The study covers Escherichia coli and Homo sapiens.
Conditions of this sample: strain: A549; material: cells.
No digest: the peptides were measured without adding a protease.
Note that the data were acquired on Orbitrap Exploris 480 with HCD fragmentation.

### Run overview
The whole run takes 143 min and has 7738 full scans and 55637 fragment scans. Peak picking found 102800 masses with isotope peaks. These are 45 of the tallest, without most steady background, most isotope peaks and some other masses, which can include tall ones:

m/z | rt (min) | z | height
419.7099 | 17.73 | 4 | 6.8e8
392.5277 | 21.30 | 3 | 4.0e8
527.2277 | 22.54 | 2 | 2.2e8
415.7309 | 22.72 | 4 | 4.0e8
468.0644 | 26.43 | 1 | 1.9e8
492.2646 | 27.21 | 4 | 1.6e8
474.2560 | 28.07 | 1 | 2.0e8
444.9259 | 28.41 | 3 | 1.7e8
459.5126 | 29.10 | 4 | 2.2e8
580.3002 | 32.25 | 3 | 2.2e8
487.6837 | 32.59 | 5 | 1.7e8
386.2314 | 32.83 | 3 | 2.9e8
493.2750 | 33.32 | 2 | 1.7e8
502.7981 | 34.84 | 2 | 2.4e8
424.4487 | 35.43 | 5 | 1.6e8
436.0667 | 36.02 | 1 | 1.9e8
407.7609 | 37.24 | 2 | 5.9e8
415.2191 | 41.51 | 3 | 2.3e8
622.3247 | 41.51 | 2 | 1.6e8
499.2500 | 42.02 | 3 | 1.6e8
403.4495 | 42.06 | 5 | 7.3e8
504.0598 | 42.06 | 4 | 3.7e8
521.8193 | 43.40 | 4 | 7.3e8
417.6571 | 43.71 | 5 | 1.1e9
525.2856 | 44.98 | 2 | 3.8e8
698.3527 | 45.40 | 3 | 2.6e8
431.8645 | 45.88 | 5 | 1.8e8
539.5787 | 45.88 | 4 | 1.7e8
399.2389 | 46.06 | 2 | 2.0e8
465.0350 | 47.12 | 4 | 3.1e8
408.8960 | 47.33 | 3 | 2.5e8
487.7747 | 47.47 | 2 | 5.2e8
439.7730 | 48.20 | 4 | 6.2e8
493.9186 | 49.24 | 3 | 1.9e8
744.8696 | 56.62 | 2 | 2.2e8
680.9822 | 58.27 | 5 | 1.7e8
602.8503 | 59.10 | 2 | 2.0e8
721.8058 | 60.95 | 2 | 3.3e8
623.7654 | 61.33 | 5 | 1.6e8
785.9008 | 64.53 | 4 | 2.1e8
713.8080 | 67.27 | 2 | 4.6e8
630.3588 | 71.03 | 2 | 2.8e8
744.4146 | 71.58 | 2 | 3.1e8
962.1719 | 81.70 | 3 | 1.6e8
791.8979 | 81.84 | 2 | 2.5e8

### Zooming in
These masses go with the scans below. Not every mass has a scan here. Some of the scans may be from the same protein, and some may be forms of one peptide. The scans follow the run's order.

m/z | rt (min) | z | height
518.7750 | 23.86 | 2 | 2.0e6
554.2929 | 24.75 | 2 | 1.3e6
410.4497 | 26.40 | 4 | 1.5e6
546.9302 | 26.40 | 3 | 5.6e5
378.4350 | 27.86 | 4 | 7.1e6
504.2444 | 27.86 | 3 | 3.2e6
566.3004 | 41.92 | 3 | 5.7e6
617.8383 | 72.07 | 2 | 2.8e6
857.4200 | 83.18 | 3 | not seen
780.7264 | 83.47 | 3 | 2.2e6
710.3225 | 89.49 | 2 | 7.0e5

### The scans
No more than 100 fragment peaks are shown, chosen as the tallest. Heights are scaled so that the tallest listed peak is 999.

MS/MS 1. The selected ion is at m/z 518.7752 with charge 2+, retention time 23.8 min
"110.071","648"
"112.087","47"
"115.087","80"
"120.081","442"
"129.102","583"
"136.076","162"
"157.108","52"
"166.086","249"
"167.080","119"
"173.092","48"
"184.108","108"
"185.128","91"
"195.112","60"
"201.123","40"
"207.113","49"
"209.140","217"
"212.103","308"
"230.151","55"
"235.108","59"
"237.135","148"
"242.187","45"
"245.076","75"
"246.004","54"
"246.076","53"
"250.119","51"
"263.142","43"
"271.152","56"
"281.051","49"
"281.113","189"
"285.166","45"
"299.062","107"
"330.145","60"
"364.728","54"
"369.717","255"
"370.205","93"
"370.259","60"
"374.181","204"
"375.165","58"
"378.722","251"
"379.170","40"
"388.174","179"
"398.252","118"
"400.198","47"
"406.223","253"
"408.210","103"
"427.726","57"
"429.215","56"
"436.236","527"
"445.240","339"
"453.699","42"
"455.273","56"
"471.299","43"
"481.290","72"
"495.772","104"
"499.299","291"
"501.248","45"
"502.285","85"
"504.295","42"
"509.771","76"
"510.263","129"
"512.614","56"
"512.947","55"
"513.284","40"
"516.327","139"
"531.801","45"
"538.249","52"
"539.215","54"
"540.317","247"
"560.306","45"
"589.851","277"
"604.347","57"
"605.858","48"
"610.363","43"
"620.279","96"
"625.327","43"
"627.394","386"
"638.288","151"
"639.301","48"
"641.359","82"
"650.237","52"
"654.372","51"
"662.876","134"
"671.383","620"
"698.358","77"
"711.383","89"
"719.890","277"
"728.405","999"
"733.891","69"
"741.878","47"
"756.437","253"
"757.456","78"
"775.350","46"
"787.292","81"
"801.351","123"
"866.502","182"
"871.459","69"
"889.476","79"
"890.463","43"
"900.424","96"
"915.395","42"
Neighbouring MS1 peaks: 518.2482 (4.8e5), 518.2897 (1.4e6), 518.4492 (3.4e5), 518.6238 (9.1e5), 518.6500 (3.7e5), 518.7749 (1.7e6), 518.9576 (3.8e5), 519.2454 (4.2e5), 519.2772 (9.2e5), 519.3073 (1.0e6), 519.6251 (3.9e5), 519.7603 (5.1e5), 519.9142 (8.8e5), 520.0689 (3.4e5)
Proposed sequence: RQITKEDF
Probability correct: 99%
From: Low molecular weight phosphotyrosine protein phosphatase (ACP1, P24666)
Ion assignments: 112.087 imm R-NH3, 120.081 imm F, 166.086 y_1, 281.113 y_2, 285.166 b_2, 369.717 b_6-H2O^2, 370.205 b_6-NH3^2, 370.259 a_3, 378.722 b_6^2, 398.252 b_3, 427.726 b_7-NH3^2, 436.236 b_7^2, 481.290 b_4-H2O, 499.299 b_4, 509.771 precursor-H2O^2, 510.263 precursor-NH3^2, 538.249 y_4, 610.363 b_5-NH3, 627.394 b_5, 639.301 y_5, 756.437 b_6, 871.459 b_7
Another precursor seems to contribute: HVDGQTHML [z=2] - 237.135 b_2, 263.142 y_2, 501.248 y_4, 638.288 b_6, 775.350 b_7, 900.424 y_8

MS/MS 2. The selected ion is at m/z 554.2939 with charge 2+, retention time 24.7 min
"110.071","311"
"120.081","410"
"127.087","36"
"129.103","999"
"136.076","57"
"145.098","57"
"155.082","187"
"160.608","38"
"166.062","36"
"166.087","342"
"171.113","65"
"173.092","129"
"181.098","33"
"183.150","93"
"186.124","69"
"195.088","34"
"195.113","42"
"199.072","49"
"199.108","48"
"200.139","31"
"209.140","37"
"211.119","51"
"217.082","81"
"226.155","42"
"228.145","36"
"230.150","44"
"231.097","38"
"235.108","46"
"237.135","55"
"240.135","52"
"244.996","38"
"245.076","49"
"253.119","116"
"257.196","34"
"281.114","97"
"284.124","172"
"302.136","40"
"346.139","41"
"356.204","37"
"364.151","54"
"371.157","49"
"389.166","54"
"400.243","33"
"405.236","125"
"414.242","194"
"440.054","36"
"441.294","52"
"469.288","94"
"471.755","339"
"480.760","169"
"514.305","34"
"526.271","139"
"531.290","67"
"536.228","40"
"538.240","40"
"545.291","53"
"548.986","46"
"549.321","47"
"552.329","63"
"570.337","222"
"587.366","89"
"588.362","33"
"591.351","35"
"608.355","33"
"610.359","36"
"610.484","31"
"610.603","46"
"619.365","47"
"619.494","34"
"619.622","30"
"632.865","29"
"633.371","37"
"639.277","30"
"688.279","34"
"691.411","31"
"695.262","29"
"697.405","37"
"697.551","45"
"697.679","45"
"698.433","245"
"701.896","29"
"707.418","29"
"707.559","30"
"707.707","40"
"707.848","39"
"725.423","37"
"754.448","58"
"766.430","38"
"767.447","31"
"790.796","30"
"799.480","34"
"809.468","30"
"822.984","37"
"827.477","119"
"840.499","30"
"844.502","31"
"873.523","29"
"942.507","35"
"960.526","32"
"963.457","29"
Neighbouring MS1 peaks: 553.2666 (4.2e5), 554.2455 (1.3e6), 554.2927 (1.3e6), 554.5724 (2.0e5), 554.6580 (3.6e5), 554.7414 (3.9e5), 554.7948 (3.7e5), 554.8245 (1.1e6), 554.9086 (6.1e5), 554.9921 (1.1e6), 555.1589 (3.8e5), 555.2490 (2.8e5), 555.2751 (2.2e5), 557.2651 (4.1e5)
Compared with scan 1, the neutral mass is about 71.04 Da heavier. Shared peaks include that scan's y_1 and y_2. Shifted by that mass: scan 1's b_2 to 356.204 (b_3 here), b_3 to 469.288 (b_4 here), b_4 to 570.337 (b_5 here), b_5 to 698.433 (b_6 here), b_6 to 827.477 (b_7 here).
Proposed sequence: ARQITKEDF
Probability correct: 99%
From: Low molecular weight phosphotyrosine protein phosphatase (ACP1, P24666)
Ion assignments: 120.081 imm F, 166.087 y_1, 211.119 b_2-NH3, 228.145 b_2, 281.114 y_2, 356.204 b_3, 405.236 b_7-H2O^2, 414.242 b_7^2, 441.294 a_4, 469.288 b_4, 471.755 b_8^2, 545.291 precursor-H2O^2, 552.329 b_5-H2O, 570.337 b_5, 698.433 b_6, 799.480 a_7, 809.468 b_7-H2O, 827.477 b_7, 942.507 b_8

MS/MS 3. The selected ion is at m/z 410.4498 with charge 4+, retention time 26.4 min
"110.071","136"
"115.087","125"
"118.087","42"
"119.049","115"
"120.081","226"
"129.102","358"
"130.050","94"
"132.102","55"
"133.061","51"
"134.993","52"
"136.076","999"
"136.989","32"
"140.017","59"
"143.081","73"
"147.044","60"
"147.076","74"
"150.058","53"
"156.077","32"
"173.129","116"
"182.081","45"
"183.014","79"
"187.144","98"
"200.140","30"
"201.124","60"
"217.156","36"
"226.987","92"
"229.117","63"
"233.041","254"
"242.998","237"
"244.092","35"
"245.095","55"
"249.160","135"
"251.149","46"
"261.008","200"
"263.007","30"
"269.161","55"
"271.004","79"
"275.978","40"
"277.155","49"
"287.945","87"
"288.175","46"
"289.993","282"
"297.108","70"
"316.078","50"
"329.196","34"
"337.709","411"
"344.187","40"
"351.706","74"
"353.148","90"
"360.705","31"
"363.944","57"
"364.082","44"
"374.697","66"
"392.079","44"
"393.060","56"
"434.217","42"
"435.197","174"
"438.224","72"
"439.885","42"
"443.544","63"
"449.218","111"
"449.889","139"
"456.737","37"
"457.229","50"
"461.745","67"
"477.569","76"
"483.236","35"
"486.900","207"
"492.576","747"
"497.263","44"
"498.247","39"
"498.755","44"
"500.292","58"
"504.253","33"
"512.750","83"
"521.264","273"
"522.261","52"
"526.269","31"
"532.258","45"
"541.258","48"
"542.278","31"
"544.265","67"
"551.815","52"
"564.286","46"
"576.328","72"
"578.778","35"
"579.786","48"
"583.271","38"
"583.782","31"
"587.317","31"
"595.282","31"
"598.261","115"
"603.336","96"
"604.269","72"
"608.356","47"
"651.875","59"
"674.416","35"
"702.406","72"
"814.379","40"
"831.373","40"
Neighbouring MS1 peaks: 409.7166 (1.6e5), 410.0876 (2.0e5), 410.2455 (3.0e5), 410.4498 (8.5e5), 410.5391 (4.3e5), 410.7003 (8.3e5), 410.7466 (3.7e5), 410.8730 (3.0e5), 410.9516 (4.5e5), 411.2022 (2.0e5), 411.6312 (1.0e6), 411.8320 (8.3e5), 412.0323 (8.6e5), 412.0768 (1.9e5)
Proposed sequence: YYRDARSYNRFQ
Probability correct: 99%
From: Proteasome subunit beta type-4 (PSMB4, P28070)
Ion assignments: 120.081 imm F, 130.050 y_1-NH3, 136.076 imm Y, 147.076 y_1, 434.217 int. YNR, 435.197 int. YRD, 438.224 y_10^3, 449.218 b_10^3, 483.236 b_3, 492.576 y_11^3, 498.247 b_11^3, 512.750 y_8-NH3^2, 521.264 y_8^2, 564.286 y_4, 578.778 y_9^2, 595.282 b_9^2, 598.261 b_4, 814.379 y_6

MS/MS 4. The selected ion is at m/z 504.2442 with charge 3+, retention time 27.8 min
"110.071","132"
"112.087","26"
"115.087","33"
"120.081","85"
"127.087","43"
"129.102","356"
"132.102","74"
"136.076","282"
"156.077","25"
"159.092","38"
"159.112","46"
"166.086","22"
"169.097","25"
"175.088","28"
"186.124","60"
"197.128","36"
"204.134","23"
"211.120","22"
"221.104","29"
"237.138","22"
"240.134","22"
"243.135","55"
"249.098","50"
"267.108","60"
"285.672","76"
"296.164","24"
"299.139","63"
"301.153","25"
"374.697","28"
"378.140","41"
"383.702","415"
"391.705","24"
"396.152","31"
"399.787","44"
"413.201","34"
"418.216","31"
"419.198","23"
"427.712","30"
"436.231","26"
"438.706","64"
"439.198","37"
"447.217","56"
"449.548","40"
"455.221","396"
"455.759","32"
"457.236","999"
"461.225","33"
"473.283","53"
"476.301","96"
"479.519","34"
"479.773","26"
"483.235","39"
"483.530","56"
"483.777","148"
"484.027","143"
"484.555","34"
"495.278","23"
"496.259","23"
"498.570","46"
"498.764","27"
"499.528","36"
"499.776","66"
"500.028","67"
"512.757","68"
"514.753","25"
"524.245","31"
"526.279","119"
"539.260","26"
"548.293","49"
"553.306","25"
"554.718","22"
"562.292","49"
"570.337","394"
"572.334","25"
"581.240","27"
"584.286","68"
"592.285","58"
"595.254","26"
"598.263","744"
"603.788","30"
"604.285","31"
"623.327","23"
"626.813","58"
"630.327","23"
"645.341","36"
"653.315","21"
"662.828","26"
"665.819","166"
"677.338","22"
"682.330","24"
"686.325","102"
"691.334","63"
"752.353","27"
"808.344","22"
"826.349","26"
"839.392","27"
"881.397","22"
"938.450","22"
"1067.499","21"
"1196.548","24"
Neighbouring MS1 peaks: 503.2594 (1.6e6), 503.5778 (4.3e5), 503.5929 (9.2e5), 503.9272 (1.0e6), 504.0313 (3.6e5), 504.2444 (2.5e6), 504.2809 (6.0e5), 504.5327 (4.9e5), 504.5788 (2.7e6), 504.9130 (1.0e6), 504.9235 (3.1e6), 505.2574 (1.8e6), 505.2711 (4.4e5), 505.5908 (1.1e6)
Compared with scan 3, this peptide measures about 128.06 Da lighter. The peaks in common include that scan's b_3 and b_4. Moved by the same mass, divided by the ion's charge: that scan's y_4 to 436.231 (y_3 here), y_6 to 686.325 (y_5 here), y_8^2 to 457.236 (y_7^2 here), y_9^2 to 514.753 (y_8^2 here).
Proposed sequence: YYRDARSYNRF
Probability correct: 98%
From: Proteasome subunit beta type-4 (PSMB4, P28070)
Ion assignments: 112.087 imm R-NH3, 120.081 imm F, 136.076 imm Y, 166.086 y_1, 299.139 a_2, 413.201 b_6^2, 436.231 y_3, 457.236 y_7^2, 483.235 b_3, 498.570 precursor-NH3^3, 514.753 y_8^2, 581.240 b_4-NH3, 584.286 y_9-NH3^2, 598.263 b_4, 665.819 y_10-NH3^2, 686.325 y_5

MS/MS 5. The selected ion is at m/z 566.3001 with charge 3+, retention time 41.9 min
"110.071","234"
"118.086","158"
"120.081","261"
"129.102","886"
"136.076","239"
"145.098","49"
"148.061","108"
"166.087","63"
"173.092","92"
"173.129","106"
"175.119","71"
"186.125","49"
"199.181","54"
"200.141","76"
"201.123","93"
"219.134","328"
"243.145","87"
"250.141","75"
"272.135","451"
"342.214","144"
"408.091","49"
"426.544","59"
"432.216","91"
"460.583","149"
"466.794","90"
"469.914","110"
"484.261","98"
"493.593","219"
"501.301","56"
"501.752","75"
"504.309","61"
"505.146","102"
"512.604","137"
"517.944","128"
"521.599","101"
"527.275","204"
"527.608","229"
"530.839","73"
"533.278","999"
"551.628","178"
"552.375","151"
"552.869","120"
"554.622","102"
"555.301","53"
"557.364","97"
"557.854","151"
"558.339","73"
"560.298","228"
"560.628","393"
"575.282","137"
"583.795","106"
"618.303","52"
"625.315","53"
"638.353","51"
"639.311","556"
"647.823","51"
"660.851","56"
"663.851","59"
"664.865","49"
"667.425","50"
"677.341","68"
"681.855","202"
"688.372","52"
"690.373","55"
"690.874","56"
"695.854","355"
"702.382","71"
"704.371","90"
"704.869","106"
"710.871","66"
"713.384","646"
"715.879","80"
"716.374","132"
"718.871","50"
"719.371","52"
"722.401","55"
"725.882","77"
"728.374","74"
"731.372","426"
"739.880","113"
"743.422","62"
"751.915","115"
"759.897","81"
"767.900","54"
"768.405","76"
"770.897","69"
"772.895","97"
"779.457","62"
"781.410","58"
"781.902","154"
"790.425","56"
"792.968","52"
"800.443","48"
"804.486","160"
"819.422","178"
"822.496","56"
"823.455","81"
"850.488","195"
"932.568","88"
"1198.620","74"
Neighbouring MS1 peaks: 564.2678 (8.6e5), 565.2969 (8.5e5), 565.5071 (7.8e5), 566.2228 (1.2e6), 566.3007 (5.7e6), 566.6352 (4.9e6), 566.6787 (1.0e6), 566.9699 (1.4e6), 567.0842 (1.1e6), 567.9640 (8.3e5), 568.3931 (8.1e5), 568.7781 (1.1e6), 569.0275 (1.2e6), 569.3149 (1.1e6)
Proposed sequence: RDARSYNRFQIATV
Probability correct: 99%
From: Proteasome subunit beta type-4 (PSMB4, P28070)
Ion assignments: 118.086 y_1, 120.081 imm F, 136.076 imm Y, 201.123 y_2-H2O, 219.134 y_2, 250.141 b_4^2, 272.135 b_2, 501.752 b_8-NH3^2, 560.298 precursor-H2O^3, 560.628 precursor-NH3^3, 575.282 b_9-NH3^2, 583.795 b_9^2, 639.311 b_10-NH3^2, 647.823 b_10^2, 695.854 b_11-NH3^2, 704.371 b_11^2, 704.869 y_12-NH3^2, 713.384 y_12^2, 739.880 b_12^2, 770.897 y_13^2, 781.410 b_13-H2O^2, 781.902 b_13-NH3^2, 1198.620 y_10

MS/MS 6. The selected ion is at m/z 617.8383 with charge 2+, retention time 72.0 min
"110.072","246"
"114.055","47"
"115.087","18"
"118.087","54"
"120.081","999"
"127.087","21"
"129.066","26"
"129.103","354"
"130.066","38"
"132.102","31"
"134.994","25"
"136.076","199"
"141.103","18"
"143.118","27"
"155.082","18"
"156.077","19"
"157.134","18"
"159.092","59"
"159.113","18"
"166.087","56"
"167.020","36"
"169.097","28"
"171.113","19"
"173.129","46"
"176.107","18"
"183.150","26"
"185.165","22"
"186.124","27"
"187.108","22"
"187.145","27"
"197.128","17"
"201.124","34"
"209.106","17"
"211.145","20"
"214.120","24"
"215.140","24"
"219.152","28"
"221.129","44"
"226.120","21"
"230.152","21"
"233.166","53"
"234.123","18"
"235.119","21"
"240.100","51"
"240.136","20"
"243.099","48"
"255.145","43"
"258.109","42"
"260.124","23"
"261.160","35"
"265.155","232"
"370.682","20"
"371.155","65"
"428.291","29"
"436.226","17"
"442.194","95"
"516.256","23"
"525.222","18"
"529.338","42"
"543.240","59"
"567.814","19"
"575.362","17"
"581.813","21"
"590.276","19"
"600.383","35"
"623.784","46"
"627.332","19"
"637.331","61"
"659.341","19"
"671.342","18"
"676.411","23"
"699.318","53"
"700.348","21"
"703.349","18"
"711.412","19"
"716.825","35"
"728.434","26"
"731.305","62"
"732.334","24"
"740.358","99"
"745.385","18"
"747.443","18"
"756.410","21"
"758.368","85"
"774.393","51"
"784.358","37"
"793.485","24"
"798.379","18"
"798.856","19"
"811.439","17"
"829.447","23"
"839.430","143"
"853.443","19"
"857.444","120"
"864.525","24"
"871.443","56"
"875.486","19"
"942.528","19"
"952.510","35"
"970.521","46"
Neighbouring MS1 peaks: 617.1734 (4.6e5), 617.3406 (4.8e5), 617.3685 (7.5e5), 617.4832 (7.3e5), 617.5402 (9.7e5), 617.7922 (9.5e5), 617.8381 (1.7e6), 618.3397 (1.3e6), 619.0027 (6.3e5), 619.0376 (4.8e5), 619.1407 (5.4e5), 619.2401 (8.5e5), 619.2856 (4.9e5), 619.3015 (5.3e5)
Proposed sequence: [+42.0106]-AEQATKSVLFV
Probability correct: 99%
From: Low molecular weight phosphotyrosine protein phosphatase (ACP1, P24666)
Ion assignments: 114.055 b_1, 118.087 y_1, 120.081 imm F, 159.113 int. SV-CO, 169.097 int. SV-H2O, 187.108 int. SV, 230.152 int. TK, 233.166 int. LF-CO, 240.100 int. EQ-H2O, 243.099 b_2, 258.109 int. EQ, 261.160 int. LF, 265.155 y_2, 370.682 b_7-H2O^2, 371.155 b_3, 428.291 int. KSVL, 442.194 b_4, 543.240 b_5, 671.342 b_6, 740.358 b_7-H2O, 758.368 b_7, 793.485 y_7, 829.447 a_8, 839.430 b_8-H2O, 857.444 b_8, 864.525 y_8, 942.528 a_9, 952.510 b_9-H2O, 970.521 b_9

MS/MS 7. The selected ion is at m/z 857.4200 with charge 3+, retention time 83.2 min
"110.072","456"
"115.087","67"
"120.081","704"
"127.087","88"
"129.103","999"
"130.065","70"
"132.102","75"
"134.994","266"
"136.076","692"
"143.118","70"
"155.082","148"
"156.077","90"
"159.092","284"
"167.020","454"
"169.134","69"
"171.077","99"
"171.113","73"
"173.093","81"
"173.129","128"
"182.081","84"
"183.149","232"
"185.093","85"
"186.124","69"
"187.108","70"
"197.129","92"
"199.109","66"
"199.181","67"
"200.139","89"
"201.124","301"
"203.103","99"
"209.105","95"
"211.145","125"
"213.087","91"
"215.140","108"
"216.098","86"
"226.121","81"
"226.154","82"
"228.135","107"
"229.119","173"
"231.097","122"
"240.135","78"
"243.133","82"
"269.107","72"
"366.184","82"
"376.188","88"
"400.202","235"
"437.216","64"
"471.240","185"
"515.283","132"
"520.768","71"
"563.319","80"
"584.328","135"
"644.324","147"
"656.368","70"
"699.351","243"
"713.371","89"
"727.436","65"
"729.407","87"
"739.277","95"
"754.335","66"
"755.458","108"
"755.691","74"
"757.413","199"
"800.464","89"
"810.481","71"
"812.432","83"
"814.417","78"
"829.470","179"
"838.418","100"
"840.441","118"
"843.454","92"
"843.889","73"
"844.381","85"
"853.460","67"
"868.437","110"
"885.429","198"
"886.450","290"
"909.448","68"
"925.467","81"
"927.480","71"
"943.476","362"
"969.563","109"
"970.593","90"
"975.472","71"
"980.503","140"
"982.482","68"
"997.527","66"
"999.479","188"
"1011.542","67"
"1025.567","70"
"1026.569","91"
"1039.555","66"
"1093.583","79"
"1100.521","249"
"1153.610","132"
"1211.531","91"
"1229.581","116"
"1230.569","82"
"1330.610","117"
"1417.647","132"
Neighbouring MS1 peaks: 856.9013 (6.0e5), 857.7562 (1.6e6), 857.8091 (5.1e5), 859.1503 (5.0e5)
Proposed sequence: TEKGVEIEGPLSTETNWDIAHMI
Probability correct: 99%
From: Proteasome subunit beta type-4 (PSMB4, P28070)
Ion assignments: 110.072 imm H, 132.102 y_1, 159.092 imm W, 203.103 a_2, 213.087 b_2-H2O, 231.097 b_2, 400.202 y_3, 437.216 int. DIAH, 471.240 y_4, 515.283 b_5, 520.768 b_10^2, 584.328 y_5, 644.324 b_6, 699.351 y_6, 757.413 b_7, 868.437 b_8-H2O, 885.429 y_7, 886.450 b_8, 925.467 b_9-H2O, 943.476 b_9, 999.479 y_8, 1100.521 y_9, 1153.610 b_11, 1330.610 y_11, 1417.647 y_12

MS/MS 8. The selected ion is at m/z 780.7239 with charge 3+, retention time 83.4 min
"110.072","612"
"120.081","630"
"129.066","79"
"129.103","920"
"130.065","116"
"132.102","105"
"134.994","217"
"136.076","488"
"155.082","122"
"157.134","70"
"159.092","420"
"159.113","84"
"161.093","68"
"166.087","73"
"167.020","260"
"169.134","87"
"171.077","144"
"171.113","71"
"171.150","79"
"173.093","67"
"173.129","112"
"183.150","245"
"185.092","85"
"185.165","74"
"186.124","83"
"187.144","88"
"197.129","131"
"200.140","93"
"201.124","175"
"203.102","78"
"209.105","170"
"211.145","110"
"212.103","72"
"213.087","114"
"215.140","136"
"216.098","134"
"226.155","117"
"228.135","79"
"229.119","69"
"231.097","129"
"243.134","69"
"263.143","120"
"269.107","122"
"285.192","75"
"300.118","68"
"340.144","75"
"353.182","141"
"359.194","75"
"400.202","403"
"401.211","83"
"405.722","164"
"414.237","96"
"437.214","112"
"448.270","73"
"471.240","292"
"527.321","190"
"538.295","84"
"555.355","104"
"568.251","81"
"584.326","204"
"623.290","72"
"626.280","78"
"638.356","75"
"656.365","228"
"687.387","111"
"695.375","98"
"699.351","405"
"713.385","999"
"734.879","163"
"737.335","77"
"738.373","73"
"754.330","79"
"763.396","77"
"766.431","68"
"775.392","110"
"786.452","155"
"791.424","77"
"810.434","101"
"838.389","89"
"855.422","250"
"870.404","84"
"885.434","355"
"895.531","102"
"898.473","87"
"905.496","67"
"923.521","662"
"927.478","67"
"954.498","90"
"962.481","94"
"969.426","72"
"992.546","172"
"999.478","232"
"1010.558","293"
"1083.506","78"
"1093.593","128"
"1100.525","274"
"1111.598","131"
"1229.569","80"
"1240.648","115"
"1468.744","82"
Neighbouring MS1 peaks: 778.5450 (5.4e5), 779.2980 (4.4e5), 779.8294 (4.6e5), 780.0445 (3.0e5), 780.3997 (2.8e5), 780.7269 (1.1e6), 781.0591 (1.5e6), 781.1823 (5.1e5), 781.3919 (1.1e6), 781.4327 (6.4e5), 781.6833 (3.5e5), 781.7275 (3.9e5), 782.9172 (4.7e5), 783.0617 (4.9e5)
Relative to scan 7, this peptide measures about 230.09 Da lighter. Recurring here: scan 7's y_1, y_3, y_4, y_5, y_6, y_7, y_8 and y_9. Moved by the same mass: that scan's b_5 to 285.192 (b_3 here), b_6 to 414.237 (b_4 here), b_7 to 527.321 (b_5 here), b_8 to 656.365 (b_6 here), b_9 to 713.385 (b_7 here).
Proposed sequence: KGVEIEGPLSTETNWDIAHMI
Probability correct: 99%
From: Proteasome subunit beta type-4 (PSMB4, P28070)
Ion assignments: 110.072 imm H, 132.102 y_1, 155.082 int. GP, 159.092 imm W, 173.129 int. LS-CO, 183.150 int. PL-CO, 186.124 b_2, 201.124 int. LS, 203.102 int. TE-CO, 209.105 int. AH, 211.145 int. PL, 213.087 int. TE-H2O, 215.140 int. EI-CO, 216.098 int. TN, 229.119 int. VE, 231.097 int. TE, 243.134 int. EI, 263.143 y_2, 269.107 int. HM, 285.192 b_3, 340.144 int. AHM, 400.202 y_3, 405.722 b_8^2, 414.237 b_4, 437.214 int. DIAH, 471.240 y_4, 527.321 b_5, 584.326 y_5, 638.356 b_6-H2O, 656.365 b_6, 695.375 b_7-H2O, 699.351 y_6, 713.385 b_7, 810.434 b_8, 870.404 b_16-NH3^2, 885.434 y_7, 895.531 a_9, 923.521 b_9, 962.481 b_18-NH3^2, 992.546 b_10-H2O, 999.478 y_8, 1010.558 b_10, 1083.506 y_9-NH3, 1093.593 b_11-H2O, 1100.525 y_9, 1111.598 b_11, 1229.569 y_10, 1240.648 b_12

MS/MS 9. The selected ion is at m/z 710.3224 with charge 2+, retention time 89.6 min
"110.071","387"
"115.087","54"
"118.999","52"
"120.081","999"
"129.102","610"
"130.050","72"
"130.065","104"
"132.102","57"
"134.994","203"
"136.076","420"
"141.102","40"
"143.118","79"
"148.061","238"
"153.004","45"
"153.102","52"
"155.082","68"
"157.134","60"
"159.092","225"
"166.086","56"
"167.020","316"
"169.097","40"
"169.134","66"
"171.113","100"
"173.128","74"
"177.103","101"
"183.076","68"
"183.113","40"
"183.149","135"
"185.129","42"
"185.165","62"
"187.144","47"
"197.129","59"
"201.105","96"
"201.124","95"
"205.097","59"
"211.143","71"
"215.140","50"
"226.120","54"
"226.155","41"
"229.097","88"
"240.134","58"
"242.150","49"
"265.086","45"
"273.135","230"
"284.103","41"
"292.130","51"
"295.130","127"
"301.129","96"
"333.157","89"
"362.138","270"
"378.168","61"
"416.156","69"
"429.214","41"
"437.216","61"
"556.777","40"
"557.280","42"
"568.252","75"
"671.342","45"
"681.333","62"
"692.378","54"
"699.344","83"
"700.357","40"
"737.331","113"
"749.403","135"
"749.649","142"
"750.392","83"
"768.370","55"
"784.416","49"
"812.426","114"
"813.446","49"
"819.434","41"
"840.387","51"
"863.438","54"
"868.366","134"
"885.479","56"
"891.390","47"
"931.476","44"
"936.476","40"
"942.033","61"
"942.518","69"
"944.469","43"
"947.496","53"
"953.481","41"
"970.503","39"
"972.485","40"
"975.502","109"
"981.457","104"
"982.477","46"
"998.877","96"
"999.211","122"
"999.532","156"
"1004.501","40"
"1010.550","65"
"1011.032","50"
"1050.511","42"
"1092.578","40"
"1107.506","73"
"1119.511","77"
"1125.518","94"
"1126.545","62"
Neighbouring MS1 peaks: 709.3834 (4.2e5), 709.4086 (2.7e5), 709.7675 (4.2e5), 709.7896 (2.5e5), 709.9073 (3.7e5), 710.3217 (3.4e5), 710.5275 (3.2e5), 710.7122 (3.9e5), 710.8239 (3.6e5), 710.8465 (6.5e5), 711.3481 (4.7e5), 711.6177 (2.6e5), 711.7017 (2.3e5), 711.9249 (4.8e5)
Proposed sequence: NWDIAHMISGFE
Probability correct: 99%
From: Proteasome subunit beta type-4 (PSMB4, P28070)
Ion assignments: 110.071 imm H, 120.081 imm F, 130.050 y_1-H2O, 148.061 y_1, 159.092 imm W, 273.135 a_2, 284.103 b_2-NH3, 292.130 int. SGF, 295.130 y_2, 301.129 b_2, 416.156 b_3, 437.216 int. DIAH, 737.331 b_6, 868.366 b_7, 891.390 y_8, 981.457 b_8, 1004.501 y_9, 1107.506 b_10-H2O, 1119.511 y_10, 1125.518 b_10

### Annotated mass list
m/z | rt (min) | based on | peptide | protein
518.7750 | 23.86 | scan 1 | RQITKEDF | ACP1
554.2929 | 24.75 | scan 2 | ARQITKEDF | ACP1
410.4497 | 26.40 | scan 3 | YYRDARSYNRFQ | PSMB4
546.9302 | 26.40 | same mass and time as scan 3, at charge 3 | YYRDARSYNRFQ | PSMB4
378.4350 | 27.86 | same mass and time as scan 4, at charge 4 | YYRDARSYNRF | PSMB4
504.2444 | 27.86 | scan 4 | YYRDARSYNRF | PSMB4
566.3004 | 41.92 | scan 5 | RDARSYNRFQIATV | PSMB4
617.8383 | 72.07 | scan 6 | [+42.0106]-AEQATKSVLFV | ACP1
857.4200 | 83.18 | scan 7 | TEKGVEIEGPLSTETNWDIAHMI | PSMB4
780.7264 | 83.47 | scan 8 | KGVEIEGPLSTETNWDIAHMI | PSMB4
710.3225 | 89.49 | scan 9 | NWDIAHMISGFE | PSMB4

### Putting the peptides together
- Scans 1, 2 and 6: 3 peptides of Low molecular weight phosphotyrosine protein phosphatase (ACP1, P24666). These scans cover residues 2-12 and 75-83 of its 158 residues.
- Scans 3, 4, 5, 7, 8 and 9: 6 peptides of Proteasome subunit beta type-4 (PSMB4, P28070). These scans cover residues 222-264 of its 264 residues.